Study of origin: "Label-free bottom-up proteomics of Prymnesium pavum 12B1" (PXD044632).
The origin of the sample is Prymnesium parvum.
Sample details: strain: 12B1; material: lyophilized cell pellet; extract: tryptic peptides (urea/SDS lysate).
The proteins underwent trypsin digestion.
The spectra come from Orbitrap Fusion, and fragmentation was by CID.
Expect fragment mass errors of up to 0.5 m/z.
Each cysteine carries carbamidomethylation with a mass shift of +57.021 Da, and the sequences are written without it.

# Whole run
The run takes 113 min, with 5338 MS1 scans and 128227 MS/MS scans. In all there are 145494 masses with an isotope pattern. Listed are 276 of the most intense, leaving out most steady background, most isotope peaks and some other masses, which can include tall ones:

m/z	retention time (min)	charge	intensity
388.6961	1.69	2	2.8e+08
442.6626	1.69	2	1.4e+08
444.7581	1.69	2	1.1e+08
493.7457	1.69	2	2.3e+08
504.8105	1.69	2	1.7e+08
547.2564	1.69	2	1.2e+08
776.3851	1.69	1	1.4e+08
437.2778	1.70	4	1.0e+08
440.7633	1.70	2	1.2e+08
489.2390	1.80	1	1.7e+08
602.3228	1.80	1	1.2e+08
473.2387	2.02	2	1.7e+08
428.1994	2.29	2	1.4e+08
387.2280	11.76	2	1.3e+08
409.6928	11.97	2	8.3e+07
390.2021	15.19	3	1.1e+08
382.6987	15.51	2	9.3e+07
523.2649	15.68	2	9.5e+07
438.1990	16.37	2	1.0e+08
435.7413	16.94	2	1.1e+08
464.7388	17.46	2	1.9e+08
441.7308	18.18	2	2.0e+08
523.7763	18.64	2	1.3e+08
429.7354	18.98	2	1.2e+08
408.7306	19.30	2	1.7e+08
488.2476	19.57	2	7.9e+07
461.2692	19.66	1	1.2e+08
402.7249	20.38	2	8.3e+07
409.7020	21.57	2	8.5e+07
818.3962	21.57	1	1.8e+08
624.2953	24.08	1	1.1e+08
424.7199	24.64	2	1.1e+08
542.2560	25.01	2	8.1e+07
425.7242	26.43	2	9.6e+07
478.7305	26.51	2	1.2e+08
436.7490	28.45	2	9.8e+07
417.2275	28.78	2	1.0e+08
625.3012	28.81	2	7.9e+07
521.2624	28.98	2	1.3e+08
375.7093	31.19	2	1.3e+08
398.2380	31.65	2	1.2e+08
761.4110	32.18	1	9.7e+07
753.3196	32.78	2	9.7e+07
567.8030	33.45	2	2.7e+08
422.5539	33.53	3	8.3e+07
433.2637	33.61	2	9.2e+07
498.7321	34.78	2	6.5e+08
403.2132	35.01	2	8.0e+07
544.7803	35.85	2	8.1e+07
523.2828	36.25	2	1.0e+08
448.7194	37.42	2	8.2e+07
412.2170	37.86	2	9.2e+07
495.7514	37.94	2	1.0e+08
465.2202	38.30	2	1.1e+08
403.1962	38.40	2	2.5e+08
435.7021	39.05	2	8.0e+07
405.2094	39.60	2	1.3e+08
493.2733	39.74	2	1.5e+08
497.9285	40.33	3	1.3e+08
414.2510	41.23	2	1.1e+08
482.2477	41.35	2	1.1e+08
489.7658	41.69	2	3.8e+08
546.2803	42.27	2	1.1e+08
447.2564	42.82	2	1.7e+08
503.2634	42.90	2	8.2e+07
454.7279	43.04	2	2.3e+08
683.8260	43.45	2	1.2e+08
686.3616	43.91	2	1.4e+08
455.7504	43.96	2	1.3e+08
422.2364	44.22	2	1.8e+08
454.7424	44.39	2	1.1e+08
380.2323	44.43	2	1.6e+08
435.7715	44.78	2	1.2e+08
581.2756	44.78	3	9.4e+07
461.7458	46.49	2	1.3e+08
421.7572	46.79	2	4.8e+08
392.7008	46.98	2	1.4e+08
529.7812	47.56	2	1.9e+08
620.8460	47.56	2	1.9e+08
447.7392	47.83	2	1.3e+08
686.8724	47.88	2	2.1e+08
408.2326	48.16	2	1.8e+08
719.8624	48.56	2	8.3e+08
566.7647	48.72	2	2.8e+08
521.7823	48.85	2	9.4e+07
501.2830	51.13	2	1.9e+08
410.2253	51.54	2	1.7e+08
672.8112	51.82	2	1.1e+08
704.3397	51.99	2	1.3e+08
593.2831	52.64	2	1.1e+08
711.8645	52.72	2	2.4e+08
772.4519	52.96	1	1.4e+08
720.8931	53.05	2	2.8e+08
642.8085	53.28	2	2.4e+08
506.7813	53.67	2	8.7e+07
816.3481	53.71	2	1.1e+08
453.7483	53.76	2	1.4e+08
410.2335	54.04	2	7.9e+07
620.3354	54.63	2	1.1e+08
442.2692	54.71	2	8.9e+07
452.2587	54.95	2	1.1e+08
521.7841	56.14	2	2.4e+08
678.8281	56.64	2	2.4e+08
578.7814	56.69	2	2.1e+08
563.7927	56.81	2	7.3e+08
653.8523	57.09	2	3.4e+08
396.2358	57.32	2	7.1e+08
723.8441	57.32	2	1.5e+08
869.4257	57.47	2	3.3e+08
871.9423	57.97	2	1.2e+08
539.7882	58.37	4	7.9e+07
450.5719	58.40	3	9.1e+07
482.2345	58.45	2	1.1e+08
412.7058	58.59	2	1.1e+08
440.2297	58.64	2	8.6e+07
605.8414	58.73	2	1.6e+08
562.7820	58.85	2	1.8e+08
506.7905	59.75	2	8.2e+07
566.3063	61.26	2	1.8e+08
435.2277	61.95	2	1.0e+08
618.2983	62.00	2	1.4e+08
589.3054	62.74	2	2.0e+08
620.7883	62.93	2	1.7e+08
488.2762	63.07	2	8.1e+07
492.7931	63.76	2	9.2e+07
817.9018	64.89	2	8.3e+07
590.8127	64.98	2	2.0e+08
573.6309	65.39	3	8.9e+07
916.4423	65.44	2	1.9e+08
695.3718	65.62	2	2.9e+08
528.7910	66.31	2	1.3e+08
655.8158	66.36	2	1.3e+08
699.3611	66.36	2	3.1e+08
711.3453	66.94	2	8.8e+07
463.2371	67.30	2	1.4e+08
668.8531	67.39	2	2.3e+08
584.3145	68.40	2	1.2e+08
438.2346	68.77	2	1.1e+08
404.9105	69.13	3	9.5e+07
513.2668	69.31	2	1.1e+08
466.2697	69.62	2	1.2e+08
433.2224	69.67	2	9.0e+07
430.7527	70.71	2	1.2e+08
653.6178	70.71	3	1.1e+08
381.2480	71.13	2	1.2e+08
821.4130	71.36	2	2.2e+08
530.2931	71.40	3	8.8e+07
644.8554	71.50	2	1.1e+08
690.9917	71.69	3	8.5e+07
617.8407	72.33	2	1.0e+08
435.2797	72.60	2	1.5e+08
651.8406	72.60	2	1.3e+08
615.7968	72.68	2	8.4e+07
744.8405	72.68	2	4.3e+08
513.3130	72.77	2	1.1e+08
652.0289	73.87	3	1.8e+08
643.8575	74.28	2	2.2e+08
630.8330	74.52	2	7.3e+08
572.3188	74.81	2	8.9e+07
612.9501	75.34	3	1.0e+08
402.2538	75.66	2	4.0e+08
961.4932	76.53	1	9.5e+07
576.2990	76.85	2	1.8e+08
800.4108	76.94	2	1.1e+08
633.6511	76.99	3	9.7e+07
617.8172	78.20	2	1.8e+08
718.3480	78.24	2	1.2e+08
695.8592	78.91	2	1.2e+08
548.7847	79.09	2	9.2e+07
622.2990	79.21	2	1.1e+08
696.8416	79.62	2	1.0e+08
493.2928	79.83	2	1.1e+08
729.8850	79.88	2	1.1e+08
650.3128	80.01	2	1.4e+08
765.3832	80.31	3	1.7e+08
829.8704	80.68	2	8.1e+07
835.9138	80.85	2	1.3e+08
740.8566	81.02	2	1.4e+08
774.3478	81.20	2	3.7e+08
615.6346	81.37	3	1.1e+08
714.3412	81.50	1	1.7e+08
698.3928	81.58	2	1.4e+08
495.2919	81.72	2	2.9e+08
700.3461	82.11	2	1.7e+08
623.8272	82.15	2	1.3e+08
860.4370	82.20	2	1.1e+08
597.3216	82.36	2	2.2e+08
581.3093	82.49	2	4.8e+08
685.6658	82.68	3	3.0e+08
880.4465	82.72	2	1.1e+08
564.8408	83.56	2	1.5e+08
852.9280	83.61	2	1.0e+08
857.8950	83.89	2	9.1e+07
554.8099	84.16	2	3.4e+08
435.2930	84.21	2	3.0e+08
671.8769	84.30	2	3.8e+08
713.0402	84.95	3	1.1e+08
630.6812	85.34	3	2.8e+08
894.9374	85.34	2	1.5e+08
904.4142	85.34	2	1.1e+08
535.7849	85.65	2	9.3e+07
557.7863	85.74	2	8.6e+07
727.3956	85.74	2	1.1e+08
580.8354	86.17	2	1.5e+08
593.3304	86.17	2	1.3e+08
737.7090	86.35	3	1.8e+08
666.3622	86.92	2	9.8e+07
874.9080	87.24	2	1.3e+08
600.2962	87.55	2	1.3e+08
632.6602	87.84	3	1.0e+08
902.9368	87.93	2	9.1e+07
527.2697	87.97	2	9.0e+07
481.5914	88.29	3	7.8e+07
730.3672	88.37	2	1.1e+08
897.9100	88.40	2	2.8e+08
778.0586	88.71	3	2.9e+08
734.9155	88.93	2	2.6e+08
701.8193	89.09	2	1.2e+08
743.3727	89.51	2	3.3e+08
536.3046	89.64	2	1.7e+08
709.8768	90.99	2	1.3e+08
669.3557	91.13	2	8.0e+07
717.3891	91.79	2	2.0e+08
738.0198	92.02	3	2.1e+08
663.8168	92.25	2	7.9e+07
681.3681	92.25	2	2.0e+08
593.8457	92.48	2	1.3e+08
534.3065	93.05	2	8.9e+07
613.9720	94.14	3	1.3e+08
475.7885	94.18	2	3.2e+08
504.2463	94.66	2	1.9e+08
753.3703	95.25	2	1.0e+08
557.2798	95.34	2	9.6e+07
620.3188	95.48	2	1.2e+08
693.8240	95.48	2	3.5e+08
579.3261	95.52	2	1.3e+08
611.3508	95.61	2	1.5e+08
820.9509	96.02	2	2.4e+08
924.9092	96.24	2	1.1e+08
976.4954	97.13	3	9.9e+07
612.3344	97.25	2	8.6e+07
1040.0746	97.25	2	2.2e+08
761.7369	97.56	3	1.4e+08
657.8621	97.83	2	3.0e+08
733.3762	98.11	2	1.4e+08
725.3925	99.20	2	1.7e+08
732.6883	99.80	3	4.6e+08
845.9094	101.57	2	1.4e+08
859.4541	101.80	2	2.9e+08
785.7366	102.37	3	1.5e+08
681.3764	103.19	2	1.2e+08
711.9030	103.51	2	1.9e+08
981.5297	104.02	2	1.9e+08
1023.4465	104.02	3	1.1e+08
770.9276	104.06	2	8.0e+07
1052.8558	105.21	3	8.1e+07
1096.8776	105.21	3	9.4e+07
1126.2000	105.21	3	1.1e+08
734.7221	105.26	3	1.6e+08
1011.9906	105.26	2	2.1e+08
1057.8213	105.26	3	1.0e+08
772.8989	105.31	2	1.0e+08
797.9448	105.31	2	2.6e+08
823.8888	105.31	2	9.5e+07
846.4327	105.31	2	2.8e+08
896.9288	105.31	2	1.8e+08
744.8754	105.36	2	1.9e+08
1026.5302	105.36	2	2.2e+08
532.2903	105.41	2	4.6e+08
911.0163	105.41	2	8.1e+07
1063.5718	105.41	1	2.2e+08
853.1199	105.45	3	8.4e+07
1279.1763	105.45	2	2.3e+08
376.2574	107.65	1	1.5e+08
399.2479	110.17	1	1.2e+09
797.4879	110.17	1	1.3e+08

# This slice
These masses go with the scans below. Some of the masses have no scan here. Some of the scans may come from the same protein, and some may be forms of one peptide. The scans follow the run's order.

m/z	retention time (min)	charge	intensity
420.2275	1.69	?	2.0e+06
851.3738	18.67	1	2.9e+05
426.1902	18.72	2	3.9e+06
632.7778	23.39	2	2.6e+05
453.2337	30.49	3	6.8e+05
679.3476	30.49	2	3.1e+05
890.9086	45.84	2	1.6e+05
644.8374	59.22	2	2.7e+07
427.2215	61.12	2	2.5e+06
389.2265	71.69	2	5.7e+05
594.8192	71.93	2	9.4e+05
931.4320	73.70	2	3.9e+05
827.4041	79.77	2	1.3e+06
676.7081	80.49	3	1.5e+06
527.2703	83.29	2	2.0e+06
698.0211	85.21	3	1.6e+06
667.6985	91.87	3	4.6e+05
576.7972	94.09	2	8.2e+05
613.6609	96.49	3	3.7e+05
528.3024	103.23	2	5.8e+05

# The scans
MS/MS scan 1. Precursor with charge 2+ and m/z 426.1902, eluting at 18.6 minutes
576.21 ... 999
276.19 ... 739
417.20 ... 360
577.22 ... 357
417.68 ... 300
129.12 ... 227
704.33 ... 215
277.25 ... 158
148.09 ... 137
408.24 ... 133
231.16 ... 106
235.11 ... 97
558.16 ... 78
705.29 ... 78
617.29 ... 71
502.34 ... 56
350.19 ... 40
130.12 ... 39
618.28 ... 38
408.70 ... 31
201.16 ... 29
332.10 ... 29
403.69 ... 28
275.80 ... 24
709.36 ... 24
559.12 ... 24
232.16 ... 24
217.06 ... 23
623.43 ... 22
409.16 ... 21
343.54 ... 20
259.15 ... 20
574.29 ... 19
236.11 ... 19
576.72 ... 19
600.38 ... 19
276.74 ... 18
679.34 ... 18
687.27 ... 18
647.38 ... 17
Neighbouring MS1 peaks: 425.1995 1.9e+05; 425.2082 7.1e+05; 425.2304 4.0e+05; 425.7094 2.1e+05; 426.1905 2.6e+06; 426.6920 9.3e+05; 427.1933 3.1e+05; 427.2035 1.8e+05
Assignment: FKPEDSE
Probability: 95%
Peaks accounted for:
m/z 148.09: y1
m/z 235.11: y2
m/z 350.19: y3
m/z 576.21: y5
m/z 276.19: b2
m/z 502.34: b4
m/z 617.29: b5
m/z 217.06: y2-H2O
m/z 332.10: y3-H2O
m/z 558.16: y5-H2O
m/z 259.15: b2-NH3
m/z 704.33: y6 or b6
m/z 417.20: parent-H2O²⁺
m/z 559.12: y5-H2O iso1
m/z 618.28: b5 iso1

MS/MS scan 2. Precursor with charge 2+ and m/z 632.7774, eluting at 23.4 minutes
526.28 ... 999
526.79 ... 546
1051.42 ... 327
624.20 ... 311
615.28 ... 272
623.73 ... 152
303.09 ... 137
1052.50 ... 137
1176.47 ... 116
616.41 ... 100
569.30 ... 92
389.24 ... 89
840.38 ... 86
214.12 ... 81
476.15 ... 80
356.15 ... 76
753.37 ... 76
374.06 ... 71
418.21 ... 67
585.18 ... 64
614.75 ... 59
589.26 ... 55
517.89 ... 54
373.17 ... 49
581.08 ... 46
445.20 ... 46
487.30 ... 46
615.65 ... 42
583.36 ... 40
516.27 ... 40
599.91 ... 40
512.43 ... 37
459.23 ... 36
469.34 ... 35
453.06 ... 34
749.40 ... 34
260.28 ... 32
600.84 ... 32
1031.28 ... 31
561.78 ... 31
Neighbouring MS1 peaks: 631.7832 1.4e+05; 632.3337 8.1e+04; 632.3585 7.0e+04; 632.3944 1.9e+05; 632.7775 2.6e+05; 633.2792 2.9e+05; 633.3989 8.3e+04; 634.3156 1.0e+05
Assignment: VNPNSGDYDQR
Probability: 99%
Peaks accounted for:
m/z 303.09: y2
m/z 418.21: y3
m/z 753.37: y6
m/z 840.38: y7
m/z 1051.42: y9
m/z 526.28: y9²⁺
m/z 583.36: y10²⁺
m/z 214.12: b2
m/z 512.43: b5
m/z 569.30: b6
m/z 624.20: parent-H2O²⁺
m/z 1052.50: y9 iso1

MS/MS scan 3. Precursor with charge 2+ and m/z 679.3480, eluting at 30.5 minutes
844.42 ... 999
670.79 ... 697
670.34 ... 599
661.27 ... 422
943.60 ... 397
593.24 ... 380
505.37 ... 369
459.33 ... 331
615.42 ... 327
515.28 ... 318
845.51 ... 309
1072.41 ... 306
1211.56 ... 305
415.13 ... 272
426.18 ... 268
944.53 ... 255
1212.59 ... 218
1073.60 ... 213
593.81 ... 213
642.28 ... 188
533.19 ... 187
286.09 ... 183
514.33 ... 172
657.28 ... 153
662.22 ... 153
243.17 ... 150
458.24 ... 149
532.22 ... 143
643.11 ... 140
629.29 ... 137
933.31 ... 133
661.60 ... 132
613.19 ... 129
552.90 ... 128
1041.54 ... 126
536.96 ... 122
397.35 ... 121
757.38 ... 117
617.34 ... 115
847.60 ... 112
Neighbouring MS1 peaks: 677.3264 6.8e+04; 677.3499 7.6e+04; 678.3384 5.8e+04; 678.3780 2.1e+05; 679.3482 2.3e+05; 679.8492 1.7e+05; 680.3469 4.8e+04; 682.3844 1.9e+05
Assignment: TALEVSDHSTVAK
Probability: 99%
Peaks accounted for:
m/z 505.37: y5
m/z 642.28: y6
m/z 757.38: y7
m/z 844.42: y8
m/z 943.60: y9
m/z 1072.41: y10
m/z 536.96: y10²⁺
m/z 593.24: y11²⁺
m/z 629.29: y12²⁺
m/z 286.09: b3
m/z 415.13: b4
m/z 514.33: b5
m/z 1041.54: b10
m/z 1211.56: b12
m/z 397.35: b4-H2O
m/z 670.79: parent-H2O²⁺
m/z 845.51: y8 iso1
m/z 944.53: y9 iso1
m/z 1073.60: y10 iso1
m/z 1212.59: b12 iso1

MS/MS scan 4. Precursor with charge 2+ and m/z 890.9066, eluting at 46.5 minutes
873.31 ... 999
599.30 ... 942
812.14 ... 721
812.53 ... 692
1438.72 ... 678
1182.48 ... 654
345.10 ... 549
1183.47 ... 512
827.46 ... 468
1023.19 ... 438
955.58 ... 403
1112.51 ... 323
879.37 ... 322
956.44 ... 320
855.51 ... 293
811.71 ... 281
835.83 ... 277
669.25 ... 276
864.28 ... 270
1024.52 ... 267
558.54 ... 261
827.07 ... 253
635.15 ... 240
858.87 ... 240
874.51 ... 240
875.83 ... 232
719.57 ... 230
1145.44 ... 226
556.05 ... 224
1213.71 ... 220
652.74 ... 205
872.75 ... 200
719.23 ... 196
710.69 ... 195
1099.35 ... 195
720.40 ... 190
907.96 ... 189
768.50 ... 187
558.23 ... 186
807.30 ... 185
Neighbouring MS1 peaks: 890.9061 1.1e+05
Assignment: SAPSPEQEPMQPTEPR
Probability: 90%
Peaks accounted for:
m/z 599.30: y5
m/z 955.58: y8
m/z 1438.72: y12
m/z 812.14: y14²⁺
m/z 1182.48: b11
m/z 669.25: a7
m/z 1183.47: b11 iso1

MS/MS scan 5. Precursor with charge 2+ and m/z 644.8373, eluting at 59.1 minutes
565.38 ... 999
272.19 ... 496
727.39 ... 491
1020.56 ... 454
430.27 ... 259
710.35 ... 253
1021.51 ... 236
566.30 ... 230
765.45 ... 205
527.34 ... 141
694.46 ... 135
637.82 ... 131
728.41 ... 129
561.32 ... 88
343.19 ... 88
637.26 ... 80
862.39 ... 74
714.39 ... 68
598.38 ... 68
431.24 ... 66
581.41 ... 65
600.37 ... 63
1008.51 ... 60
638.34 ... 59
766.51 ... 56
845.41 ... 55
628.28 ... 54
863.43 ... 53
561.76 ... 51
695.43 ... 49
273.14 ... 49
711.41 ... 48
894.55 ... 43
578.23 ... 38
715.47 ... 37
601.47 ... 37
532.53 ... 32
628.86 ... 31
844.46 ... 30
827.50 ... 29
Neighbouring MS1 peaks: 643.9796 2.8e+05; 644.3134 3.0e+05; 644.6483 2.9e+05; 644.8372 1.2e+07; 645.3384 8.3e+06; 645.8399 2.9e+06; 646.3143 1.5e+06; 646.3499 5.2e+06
Assignment: LGAPSPGQHAPTR
Probability: 65%
Peaks accounted for:
m/z 581.41: y5
m/z 827.50: b9-H2O

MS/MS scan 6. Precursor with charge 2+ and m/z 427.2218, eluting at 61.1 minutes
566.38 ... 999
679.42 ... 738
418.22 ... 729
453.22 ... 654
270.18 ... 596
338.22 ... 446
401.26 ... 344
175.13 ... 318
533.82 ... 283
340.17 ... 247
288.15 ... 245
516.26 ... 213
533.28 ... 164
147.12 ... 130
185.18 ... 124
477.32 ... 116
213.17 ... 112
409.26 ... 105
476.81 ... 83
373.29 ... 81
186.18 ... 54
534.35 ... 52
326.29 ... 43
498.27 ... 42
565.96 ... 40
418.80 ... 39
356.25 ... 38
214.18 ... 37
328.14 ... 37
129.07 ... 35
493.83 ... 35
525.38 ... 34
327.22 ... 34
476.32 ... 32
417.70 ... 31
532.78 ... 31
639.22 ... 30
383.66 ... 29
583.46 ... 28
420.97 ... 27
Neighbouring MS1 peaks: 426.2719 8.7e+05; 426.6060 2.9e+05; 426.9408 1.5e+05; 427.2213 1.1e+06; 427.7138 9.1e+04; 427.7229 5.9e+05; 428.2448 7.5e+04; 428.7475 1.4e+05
Assignment: SSLLDYR
Probability: 99%
Peaks accounted for:
m/z 338.22: y2
m/z 453.22: y3
m/z 566.38: y4
m/z 679.42: y5
m/z 340.17: y5²⁺
m/z 288.15: b3
m/z 401.26: b4
m/z 516.26: b5
m/z 270.18: b3-H2O
m/z 498.27: b5-H2O
m/z 147.12: a2
m/z 373.29: a4
m/z 175.13: y1 or b2
m/z 418.22: parent-H2O²⁺

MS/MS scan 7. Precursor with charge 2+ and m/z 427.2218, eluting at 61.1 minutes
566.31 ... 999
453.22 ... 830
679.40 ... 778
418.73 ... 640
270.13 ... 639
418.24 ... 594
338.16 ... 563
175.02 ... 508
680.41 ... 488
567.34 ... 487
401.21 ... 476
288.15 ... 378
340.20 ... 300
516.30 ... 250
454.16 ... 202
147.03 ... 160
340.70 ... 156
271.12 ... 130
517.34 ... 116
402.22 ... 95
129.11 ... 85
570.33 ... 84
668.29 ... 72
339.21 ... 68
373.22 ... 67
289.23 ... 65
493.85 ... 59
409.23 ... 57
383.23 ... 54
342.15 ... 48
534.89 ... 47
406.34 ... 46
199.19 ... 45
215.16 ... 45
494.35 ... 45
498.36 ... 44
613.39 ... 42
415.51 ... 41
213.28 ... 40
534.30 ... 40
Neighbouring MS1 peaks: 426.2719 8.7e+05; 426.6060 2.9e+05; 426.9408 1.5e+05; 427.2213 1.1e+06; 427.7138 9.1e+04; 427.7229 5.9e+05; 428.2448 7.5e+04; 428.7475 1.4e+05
Same precursor as scan 6 and at about the same time. The peaks in common include scan 6's b3, b4, b5, y2, y3, y4, y5 and y5²⁺.
Assignment: SSLLDYR
Probability: 99%
Peaks accounted for:
m/z 338.16: y2
m/z 453.22: y3
m/z 566.31: y4
m/z 679.40: y5
m/z 340.20: y5²⁺
m/z 288.15: b3
m/z 401.21: b4
m/z 516.30: b5
m/z 270.13: b3-H2O
m/z 383.23: b4-H2O
m/z 498.36: b5-H2O
m/z 147.03: a2
m/z 373.22: a4
m/z 175.02: b2 or y1
m/z 418.24: parent-H2O²⁺
m/z 402.22: b4 iso1
m/z 454.16: y3 iso1
m/z 517.34: b5 iso1
m/z 567.34: y4 iso1

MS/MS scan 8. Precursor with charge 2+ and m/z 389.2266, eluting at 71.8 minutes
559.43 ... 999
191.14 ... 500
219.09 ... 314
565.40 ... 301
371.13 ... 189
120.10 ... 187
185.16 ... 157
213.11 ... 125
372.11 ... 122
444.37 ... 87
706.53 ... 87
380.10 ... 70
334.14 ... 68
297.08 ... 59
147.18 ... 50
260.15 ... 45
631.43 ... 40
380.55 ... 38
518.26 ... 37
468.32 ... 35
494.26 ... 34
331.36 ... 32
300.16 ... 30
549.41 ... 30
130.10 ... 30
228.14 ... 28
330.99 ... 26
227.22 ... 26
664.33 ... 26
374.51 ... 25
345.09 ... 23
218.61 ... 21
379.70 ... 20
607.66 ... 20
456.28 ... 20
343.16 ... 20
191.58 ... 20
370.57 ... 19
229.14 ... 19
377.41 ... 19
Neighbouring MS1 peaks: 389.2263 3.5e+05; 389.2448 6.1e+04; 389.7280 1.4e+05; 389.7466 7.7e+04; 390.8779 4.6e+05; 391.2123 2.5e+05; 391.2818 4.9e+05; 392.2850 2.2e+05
Assignment: AFDLALK
Probability: 99%
Peaks accounted for:
m/z 147.18: y1
m/z 260.15: y2
m/z 331.36: y3
m/z 444.37: y4
m/z 559.43: y5
m/z 706.53: y6
m/z 219.09: b2
m/z 334.14: b3
m/z 518.26: b5
m/z 631.43: b6
m/z 130.10: y1-NH3
m/z 191.14: a2
m/z 120.10: imm(F)

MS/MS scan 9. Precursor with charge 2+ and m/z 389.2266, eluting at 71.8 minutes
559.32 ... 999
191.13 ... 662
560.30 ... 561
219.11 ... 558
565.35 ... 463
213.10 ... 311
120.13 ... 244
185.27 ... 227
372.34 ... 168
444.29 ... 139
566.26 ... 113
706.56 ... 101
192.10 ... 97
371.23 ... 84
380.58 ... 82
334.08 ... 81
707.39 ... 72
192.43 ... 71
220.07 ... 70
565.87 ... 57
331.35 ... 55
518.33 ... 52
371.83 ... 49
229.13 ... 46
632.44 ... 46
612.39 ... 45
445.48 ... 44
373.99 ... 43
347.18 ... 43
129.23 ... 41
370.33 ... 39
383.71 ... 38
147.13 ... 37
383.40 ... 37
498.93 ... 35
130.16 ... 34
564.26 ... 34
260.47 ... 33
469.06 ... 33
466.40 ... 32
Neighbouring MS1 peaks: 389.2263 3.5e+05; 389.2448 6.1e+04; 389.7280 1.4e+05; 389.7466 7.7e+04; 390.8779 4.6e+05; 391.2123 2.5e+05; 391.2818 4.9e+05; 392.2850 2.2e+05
Same precursor as scan 8 and at about the same time. Shared peaks include scan 8's b2, b3, b5, y1, y3, y4, y5 and y6.
Assignment: AFDLALK
Probability: 99%
Peaks accounted for:
m/z 147.13: y1
m/z 331.35: y3
m/z 444.29: y4
m/z 559.32: y5
m/z 706.56: y6
m/z 219.11: b2
m/z 334.08: b3
m/z 518.33: b5
m/z 129.23: y1-H2O
m/z 191.13: a2
m/z 120.13: imm(F)
m/z 445.48: y4 iso1

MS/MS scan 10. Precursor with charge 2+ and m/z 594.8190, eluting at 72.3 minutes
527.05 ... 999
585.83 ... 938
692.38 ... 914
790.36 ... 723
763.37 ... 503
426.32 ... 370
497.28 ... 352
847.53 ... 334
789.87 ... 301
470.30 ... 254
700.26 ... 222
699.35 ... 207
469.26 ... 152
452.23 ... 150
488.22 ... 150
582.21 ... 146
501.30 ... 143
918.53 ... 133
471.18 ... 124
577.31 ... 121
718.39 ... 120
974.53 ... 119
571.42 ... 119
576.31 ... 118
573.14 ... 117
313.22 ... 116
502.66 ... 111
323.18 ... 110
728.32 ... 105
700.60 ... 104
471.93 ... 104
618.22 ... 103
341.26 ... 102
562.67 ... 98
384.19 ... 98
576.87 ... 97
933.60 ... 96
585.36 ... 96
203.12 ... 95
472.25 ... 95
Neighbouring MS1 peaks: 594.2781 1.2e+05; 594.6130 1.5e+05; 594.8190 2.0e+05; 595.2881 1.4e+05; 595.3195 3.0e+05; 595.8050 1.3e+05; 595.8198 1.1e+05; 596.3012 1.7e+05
Assignment: LAAGLAPADFSR
Probability: 90%
Peaks accounted for:
m/z 692.38: y6
m/z 763.37: y7
m/z 933.60: y9
m/z 313.22: b4
m/z 426.32: b5
m/z 497.28: b6
m/z 577.31: y5-H2O
m/z 576.31: b7-H2O
m/z 585.83: parent-H2O²⁺

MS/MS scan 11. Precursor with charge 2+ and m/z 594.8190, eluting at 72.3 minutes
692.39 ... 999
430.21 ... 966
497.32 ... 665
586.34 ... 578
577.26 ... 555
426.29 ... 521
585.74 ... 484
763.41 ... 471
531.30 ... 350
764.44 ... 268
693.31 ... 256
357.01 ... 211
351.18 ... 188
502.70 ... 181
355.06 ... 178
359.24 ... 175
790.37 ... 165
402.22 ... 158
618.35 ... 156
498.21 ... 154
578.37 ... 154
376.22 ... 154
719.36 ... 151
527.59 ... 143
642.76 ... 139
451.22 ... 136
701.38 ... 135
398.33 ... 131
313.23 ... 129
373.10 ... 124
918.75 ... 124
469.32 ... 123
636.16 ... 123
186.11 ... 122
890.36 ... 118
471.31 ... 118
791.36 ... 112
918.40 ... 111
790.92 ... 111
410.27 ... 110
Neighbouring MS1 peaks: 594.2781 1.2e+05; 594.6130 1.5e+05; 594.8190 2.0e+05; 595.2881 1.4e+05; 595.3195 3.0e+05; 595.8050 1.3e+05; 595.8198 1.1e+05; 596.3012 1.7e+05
Same precursor as scan 10 and at about the same time. Recurring here: scan 10's b4, b5, b6, y6 and y7.
Assignment: LAAGLAPADFSR
Probability: 90%
Peaks accounted for:
m/z 692.39: y6
m/z 763.41: y7
m/z 502.70: y10²⁺
m/z 313.23: b4
m/z 426.29: b5
m/z 497.32: b6
m/z 398.33: a5
m/z 585.74: parent-H2O²⁺
m/z 498.21: b6 iso1
m/z 693.31: y6 iso1
m/z 764.44: y7 iso1

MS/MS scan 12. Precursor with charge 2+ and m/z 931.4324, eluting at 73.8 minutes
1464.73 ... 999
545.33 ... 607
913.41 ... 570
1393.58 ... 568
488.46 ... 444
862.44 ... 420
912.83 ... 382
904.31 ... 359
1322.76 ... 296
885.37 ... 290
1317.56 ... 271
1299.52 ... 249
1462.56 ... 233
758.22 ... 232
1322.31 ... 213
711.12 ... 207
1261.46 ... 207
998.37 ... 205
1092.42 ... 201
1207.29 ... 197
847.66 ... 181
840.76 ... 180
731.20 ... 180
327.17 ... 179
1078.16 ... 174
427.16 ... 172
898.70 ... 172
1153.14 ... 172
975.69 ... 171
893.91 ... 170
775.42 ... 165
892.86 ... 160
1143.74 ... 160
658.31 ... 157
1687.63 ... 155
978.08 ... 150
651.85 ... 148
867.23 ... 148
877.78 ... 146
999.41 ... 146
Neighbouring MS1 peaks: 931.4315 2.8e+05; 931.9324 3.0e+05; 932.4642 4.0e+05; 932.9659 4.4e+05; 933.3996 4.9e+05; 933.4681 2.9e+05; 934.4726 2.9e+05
Assignment: LAAAAAADDDDGFLGGGGAAR
Probability: 99%
Peaks accounted for:
m/z 488.46: y6
m/z 545.33: y7
m/z 658.31: y8
m/z 862.44: y10
m/z 1092.42: y12
m/z 1207.29: y13
m/z 1322.76: y14
m/z 1393.58: y15
m/z 1464.73: y16
m/z 327.17: b4
m/z 885.37: b10
m/z 1317.56: b14
m/z 1687.63: b20
m/z 867.23: b10-H2O
m/z 1299.52: b14-H2O

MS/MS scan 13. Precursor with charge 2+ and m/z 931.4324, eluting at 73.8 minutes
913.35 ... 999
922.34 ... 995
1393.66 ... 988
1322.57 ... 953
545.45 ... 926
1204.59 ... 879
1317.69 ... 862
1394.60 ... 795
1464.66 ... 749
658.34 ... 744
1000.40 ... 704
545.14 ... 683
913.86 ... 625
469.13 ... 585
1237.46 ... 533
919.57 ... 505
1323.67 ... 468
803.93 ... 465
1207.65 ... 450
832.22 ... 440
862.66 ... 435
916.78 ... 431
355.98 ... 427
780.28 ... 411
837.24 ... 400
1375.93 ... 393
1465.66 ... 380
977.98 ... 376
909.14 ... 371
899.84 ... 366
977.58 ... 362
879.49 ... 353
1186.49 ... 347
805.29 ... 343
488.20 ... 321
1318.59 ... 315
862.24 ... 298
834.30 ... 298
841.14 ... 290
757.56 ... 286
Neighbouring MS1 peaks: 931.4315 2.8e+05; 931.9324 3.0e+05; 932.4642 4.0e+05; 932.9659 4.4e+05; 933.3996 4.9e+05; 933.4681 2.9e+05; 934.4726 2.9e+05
The same precursor as scan 12 and at about the same time. Shared peaks include scan 12's y6, y7, y8, y10, y13, y14, y15 and y16.
Assignment: LAAAAAADDDDGFLGGGGAAR
Probability: 99%
Peaks accounted for:
m/z 488.20: y6
m/z 545.45: y7
m/z 658.34: y8
m/z 805.29: y9
m/z 862.66: y10
m/z 977.58: y11
m/z 1207.65: y13
m/z 1322.57: y14
m/z 1393.66: y15
m/z 1464.66: y16
m/z 803.93: y18²⁺
m/z 469.13: b6
m/z 1000.40: b11
m/z 1204.59: b13
m/z 1317.69: b14
m/z 922.34: parent-H2O²⁺
m/z 1318.59: b14 iso1
m/z 1323.67: y14 iso1
m/z 1394.60: y15 iso1
m/z 1465.66: y16 iso1

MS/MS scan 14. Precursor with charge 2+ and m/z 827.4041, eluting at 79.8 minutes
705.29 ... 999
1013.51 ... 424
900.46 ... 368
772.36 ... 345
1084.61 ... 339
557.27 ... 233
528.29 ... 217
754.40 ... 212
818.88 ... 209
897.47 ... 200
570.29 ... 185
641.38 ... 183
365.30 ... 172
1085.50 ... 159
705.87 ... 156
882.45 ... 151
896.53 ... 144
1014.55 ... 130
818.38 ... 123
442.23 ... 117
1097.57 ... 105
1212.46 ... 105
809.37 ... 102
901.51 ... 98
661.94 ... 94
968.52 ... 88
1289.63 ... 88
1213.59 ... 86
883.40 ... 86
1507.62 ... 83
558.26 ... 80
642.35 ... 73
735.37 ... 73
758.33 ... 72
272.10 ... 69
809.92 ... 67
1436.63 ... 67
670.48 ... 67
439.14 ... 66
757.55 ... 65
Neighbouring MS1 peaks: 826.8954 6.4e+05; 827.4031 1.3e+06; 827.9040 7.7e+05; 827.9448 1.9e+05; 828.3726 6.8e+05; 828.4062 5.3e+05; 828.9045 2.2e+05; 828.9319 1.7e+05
Assignment: ALEQQALQDEYFAK
Probability: 99%
Peaks accounted for:
m/z 365.30: y3
m/z 528.29: y4
m/z 772.36: y6
m/z 900.46: y7
m/z 1013.51: y8
m/z 1084.61: y9
m/z 1212.46: y10
m/z 735.37: y12²⁺
m/z 442.23: b4
m/z 570.29: b5
m/z 641.38: b6
m/z 754.40: b7
m/z 882.45: b8
m/z 1289.63: b11
m/z 1436.63: b12
m/z 1507.62: b13
m/z 661.94: y11-H2O²⁺
m/z 818.38: parent-H2O²⁺
m/z 642.35: b6 iso1
m/z 901.51: y7 iso1
m/z 1014.55: y8 iso1
m/z 1085.50: y9 iso1
m/z 1213.59: y10 iso1

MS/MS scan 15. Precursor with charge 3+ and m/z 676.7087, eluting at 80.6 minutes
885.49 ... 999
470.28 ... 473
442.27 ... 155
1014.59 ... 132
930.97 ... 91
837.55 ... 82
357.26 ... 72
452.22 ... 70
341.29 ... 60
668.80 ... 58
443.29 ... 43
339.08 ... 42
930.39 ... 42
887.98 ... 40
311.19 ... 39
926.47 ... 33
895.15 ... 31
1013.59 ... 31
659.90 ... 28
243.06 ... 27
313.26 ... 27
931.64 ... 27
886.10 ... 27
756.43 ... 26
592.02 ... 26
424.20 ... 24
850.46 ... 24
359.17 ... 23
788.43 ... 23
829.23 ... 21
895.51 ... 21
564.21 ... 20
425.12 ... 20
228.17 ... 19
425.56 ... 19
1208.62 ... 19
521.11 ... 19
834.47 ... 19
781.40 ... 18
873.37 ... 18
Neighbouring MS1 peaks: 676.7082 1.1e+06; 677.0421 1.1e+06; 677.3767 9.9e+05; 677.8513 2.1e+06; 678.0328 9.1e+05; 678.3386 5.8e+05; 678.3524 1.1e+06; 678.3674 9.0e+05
Assignment: unknown

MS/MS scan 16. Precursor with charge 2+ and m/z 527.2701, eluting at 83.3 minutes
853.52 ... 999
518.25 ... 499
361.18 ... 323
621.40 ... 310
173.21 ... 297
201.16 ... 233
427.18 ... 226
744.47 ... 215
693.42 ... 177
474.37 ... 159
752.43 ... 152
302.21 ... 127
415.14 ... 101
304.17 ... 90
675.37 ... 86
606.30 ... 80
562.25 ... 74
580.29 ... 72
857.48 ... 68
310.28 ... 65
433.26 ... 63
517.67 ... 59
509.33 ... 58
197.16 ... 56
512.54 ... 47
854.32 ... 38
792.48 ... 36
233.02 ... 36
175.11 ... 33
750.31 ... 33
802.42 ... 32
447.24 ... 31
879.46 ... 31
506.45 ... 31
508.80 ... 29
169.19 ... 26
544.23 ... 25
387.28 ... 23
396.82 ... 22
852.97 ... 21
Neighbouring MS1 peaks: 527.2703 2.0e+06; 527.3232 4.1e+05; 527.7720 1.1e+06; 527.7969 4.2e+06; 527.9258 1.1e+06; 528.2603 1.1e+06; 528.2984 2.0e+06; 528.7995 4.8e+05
Assignment: SITMFLGER
Probability: 99%
Peaks accounted for:
m/z 175.11: y1
m/z 304.17: y2
m/z 361.18: y3
m/z 474.37: y4
m/z 621.40: y5
m/z 752.43: y6
m/z 853.52: y7
m/z 427.18: y7²⁺
m/z 201.16: b2
m/z 302.21: b3
m/z 433.26: b4
m/z 580.29: b5
m/z 693.42: b6
m/z 750.31: b7
m/z 879.46: b8
m/z 415.14: b4-H2O
m/z 562.25: b5-H2O
m/z 675.37: b6-H2O
m/z 173.21: a2
m/z 518.25: parent-H2O²⁺

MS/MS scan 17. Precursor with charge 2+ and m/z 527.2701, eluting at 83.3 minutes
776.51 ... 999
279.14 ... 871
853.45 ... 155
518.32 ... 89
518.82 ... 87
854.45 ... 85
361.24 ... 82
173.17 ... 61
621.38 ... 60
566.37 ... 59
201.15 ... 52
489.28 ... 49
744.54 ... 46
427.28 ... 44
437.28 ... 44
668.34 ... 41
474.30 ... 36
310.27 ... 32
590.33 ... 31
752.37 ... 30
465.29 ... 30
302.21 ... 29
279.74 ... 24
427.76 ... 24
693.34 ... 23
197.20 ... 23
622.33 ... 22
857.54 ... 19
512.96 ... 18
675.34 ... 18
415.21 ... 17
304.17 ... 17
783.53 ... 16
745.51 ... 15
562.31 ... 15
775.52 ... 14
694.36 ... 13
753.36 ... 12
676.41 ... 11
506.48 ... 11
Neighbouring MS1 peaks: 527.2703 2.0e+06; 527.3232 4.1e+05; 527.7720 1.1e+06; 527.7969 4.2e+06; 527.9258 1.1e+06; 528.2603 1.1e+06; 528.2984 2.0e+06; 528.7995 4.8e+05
Same precursor as scan 16 and at about the same time. Shared peaks include that scan's b6, y2, y3, y4, y5, y6, y7 and y7²⁺.
Assignment: SITMFLGER
Probability: 99%
Peaks accounted for:
m/z 304.17: y2
m/z 361.24: y3
m/z 474.30: y4
m/z 621.38: y5
m/z 752.37: y6
m/z 853.45: y7
m/z 427.28: y7²⁺
m/z 201.15: b2
m/z 302.21: b3
m/z 693.34: b6
m/z 415.21: b4-H2O
m/z 562.31: b5-H2O
m/z 675.34: b6-H2O
m/z 173.17: a2
m/z 518.32: parent-H2O²⁺
m/z 622.33: y5 iso1
m/z 694.36: b6 iso1
m/z 753.36: y6 iso1
m/z 854.45: y7 iso1

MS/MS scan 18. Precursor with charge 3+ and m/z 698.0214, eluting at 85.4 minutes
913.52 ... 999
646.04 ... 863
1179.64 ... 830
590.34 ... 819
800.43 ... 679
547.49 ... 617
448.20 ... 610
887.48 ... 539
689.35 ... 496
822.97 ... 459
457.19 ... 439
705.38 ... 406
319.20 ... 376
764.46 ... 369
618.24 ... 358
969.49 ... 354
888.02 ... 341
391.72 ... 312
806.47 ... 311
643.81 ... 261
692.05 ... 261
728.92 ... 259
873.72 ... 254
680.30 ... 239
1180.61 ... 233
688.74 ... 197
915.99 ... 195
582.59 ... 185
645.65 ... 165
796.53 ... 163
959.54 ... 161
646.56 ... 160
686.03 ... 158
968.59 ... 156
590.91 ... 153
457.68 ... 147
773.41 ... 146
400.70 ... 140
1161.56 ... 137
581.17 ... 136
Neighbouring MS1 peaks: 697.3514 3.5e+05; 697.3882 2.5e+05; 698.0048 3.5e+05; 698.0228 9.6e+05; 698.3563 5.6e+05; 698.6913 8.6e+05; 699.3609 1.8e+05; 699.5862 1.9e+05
Assignment: RADDAVTALPLYTSAVEGSR
Probability: 99%
Peaks accounted for:
m/z 319.20: y3
m/z 448.20: y4
m/z 547.49: y5
m/z 618.24: y6
m/z 705.38: y7
m/z 806.47: y8
m/z 969.49: y9
m/z 1179.64: y11
m/z 590.34: y11²⁺
m/z 968.59: y19²⁺
m/z 800.43: b8
m/z 400.70: b8²⁺
m/z 913.52: b9
m/z 457.19: b9²⁺
m/z 643.81: b12²⁺
m/z 822.97: b16²⁺
m/z 887.48: b17²⁺
m/z 915.99: b18²⁺
m/z 728.92: b14-H2O²⁺
m/z 764.46: b15-H2O²⁺
m/z 773.41: b15²⁺ or y15-H2O²⁺
m/z 959.54: b19²⁺ or y19-H2O²⁺
m/z 692.05: parent-H2O³⁺
m/z 1180.61: y11 iso1

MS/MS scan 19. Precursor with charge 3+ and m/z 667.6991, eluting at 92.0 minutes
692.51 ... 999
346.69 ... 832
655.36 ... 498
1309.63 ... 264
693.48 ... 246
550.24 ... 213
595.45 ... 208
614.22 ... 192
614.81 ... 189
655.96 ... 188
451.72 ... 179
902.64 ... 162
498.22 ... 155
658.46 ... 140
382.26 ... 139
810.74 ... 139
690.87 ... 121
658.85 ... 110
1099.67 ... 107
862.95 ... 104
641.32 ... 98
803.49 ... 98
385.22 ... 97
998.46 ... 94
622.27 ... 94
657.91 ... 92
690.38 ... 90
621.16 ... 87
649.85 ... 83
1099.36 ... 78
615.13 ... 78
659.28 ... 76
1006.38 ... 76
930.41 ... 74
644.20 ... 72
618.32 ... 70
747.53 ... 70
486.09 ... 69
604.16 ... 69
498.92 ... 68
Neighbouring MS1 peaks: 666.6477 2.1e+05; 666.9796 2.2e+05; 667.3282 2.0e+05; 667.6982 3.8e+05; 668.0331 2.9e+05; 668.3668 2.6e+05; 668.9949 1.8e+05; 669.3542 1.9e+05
Assignment: ALQAASHGFDTPLPPLPIR
Probability: 90%
Peaks accounted for:
m/z 385.22: y3
m/z 498.22: y4
m/z 595.45: y5
m/z 692.51: y6
m/z 346.69: y6²⁺
m/z 902.64: y8
m/z 451.72: y8²⁺
m/z 644.20: y18³⁺
m/z 998.46: b10
m/z 1099.67: b11
m/z 550.24: b11²⁺
m/z 1309.63: b13
m/z 655.36: b13²⁺
m/z 693.48: y6 iso1

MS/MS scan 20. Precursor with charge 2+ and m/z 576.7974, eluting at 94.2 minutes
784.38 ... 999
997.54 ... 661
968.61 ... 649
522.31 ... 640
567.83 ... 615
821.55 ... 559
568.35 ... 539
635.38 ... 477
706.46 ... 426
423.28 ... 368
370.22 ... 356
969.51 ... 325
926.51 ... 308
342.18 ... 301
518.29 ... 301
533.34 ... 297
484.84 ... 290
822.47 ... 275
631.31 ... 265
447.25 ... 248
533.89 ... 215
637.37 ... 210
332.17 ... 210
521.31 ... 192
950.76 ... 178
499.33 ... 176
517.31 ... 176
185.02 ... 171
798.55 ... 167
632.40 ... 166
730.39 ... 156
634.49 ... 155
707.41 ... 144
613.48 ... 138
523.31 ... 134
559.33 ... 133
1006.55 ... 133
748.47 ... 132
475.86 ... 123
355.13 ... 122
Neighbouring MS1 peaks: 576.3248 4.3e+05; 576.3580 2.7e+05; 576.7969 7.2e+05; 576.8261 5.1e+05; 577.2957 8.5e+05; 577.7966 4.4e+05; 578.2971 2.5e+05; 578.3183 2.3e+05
Assignment: SPFDAIVFEK
Probability: 99%
Peaks accounted for:
m/z 423.28: y3
m/z 522.31: y4
m/z 635.38: y5
m/z 706.46: y6
m/z 821.55: y7
m/z 968.61: y8
m/z 484.84: y8²⁺
m/z 533.34: y9²⁺
m/z 185.02: b2
m/z 332.17: b3
m/z 447.25: b4
m/z 518.29: b5
m/z 631.31: b6
m/z 730.39: b7
m/z 1006.55: b9
m/z 475.86: y8-H2O²⁺
m/z 567.83: parent-H2O²⁺
m/z 523.31: y4 iso1
m/z 707.41: y6 iso1
m/z 822.47: y7 iso1
m/z 969.51: y8 iso1

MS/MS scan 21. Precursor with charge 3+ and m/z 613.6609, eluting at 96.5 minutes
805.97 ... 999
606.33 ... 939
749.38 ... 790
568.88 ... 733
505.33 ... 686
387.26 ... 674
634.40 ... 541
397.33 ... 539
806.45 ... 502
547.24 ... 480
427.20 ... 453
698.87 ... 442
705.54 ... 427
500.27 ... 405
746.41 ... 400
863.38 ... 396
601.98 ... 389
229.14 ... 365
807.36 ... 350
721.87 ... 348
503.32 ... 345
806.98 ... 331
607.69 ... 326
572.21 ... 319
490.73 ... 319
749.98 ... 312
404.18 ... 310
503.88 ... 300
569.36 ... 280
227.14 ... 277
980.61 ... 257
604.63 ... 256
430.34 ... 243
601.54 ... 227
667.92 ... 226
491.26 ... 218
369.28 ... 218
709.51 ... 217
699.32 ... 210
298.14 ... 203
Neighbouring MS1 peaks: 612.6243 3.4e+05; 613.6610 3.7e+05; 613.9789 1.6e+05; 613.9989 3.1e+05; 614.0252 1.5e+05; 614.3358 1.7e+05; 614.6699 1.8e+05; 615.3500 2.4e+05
Assignment: IDLTEMGLLGTGAHGVVR
Probability: 90%
Peaks accounted for:
m/z 430.34: y4
m/z 427.20: y9²⁺
m/z 568.88: y12²⁺
m/z 634.40: y13²⁺
m/z 698.87: y14²⁺
m/z 749.38: y15²⁺
m/z 500.27: y15³⁺
m/z 805.97: y16²⁺
m/z 863.38: y17²⁺
m/z 229.14: b2
m/z 572.21: b5
m/z 601.54: b12²⁺
m/z 705.54: b14²⁺
m/z 607.69: parent-H2O³⁺

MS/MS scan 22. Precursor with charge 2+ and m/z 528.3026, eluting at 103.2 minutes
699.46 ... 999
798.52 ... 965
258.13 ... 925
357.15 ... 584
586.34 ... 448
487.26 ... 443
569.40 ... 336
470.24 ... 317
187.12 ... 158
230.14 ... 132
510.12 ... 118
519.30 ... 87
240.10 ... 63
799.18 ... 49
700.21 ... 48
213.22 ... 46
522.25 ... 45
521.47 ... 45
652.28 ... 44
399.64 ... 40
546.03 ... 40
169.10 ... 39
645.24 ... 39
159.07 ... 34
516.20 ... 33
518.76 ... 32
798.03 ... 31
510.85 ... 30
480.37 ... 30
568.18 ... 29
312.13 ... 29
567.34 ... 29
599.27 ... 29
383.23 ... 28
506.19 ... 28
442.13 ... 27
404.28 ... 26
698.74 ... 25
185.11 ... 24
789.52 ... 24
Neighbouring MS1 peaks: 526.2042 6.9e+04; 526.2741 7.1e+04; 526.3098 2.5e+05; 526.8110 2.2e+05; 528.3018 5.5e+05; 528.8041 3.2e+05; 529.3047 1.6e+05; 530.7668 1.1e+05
Assignment: AWVIVPWGK
Probability: 99%
Peaks accounted for:
m/z 487.26: y4
m/z 586.34: y5
m/z 699.46: y6
m/z 798.52: y7
m/z 258.13: b2
m/z 357.15: b3
m/z 470.24: b4
m/z 569.40: b5
m/z 187.12: y2-NH3
m/z 240.10: b2-H2O
m/z 230.14: a2
m/z 519.30: parent-H2O²⁺
m/z 159.07: imm(W)

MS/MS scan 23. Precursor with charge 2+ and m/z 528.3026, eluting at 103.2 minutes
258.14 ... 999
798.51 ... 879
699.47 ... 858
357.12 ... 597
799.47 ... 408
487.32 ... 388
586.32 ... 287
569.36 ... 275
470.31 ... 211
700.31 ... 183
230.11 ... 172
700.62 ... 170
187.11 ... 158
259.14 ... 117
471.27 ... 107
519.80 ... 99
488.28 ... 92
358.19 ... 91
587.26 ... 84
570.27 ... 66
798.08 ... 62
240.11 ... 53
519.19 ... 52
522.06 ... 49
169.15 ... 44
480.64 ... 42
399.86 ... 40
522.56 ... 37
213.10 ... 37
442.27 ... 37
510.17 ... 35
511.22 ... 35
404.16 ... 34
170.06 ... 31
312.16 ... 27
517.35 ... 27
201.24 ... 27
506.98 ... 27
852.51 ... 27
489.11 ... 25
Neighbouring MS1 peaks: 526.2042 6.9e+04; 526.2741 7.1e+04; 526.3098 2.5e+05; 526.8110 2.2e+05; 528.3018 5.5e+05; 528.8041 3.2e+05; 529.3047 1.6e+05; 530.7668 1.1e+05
Same precursor as scan 22 and at about the same time. Recurring here: that scan's b2, b3, b4, b5, y4, y5, y6 and y7.
Assignment: AWVIVPWGK
Probability: 99%
Peaks accounted for:
m/z 487.32: y4
m/z 586.32: y5
m/z 699.47: y6
m/z 798.51: y7
m/z 399.86: y7²⁺
m/z 258.14: b2
m/z 357.12: b3
m/z 470.31: b4
m/z 569.36: b5
m/z 852.51: b7
m/z 187.11: y2-NH3
m/z 240.11: b2-H2O
m/z 230.11: a2
m/z 442.27: a4
m/z 358.19: b3 iso1
m/z 488.28: y4 iso1
m/z 570.27: b5 iso1
m/z 587.26: y5 iso1
m/z 700.31: y6 iso1
m/z 799.47: y7 iso1

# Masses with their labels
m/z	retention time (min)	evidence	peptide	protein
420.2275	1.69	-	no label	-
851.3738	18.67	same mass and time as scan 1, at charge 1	FKPEDSE	DUF2061 domain-containing protein (A0AB34IKT7)
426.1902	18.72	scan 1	FKPEDSE	DUF2061 domain-containing protein (A0AB34IKT7)
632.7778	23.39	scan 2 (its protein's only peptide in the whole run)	VNPNSGDYDQR	Cyclic nucleotide-binding domain-containing protein (A0AB34J339) (rests on one peptide)
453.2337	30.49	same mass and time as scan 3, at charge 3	TALEVSDHSTVAK	GOLD domain-containing protein (A0AB34K0M7)
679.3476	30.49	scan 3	TALEVSDHSTVAK	GOLD domain-containing protein (A0AB34K0M7)
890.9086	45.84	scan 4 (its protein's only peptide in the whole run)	SAPSPEQEPMQPTEPR	RING-type domain-containing protein (A0AB34J0I0) (rests on one peptide)
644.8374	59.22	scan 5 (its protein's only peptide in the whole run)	LGAPSPGQHAPTR (uncertain)	Altered inheritance of mitochondria protein 24, mitochondrial (A0AB34JB32), if the peptide is right (rests on one peptide)
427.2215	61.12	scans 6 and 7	SSLLDYR	Uncharacterized protein (A0AB34IJX0)
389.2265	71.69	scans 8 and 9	AFDLALK	Citrate synthase (A0AB34IQS7)
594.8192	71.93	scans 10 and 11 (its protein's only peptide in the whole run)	LAAGLAPADFSR	HTH La-type RNA-binding domain-containing protein (A0AB34IY47) (rests on one peptide)
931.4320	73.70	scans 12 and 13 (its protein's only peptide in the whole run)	LAAAAAADDDDGFLGGGGAAR	Micro-fibrillar-associated protein 1 C-terminal domain-containing protein (A0AB34IV20) (rests on one peptide)
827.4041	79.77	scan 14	ALEQQALQDEYFAK	Citrate synthase (A0AB34IQS7)
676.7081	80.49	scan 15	no label	-
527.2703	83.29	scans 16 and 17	SITMFLGER	DUF2061 domain-containing protein (A0AB34IKT7)
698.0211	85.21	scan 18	RADDAVTALPLYTSAVEGSR	Uncharacterized protein (A0AB34IJX0)
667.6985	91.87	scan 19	ALQAASHGFDTPLPPLPIR	Citrate synthase (A0AB34IQS7)
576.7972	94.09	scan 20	SPFDAIVFEK	GOLD domain-containing protein (A0AB34K0M7)
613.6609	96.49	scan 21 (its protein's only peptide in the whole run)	IDLTEMGLLGTGAHGVVR	non-specific serine/threonine protein kinase (A0AB34IVH8) (rests on one peptide)
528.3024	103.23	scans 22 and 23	AWVIVPWGK	DUF2061 domain-containing protein (A0AB34IKT7)

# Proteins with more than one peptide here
- Scans 1, 16, 17, 22 and 23: 3 peptides of DUF2061 domain-containing protein (AB1Y20_013194, A0AB34IKT7). These scans cover residues 112-120 and 190-205 of its 205 residues.
- Scans 3 and 20: 2 peptides of GOLD domain-containing protein (AB1Y20_020880, A0AB34K0M7). These scans cover residues 65-74 and 111-123 of its 201 residues.
- Scans 6, 7 and 18: 2 peptides of Uncharacterized protein (AB1Y20_012976, A0AB34IJX0). These scans cover residues 167-186 and 235-241 of its 314 residues.
- Scans 8, 9, 14 and 19: 3 peptides of Citrate synthase (AB1Y20_012085, A0AB34IQS7). These scans cover residues 61-79, 259-265 and 499-512 of its 592 residues.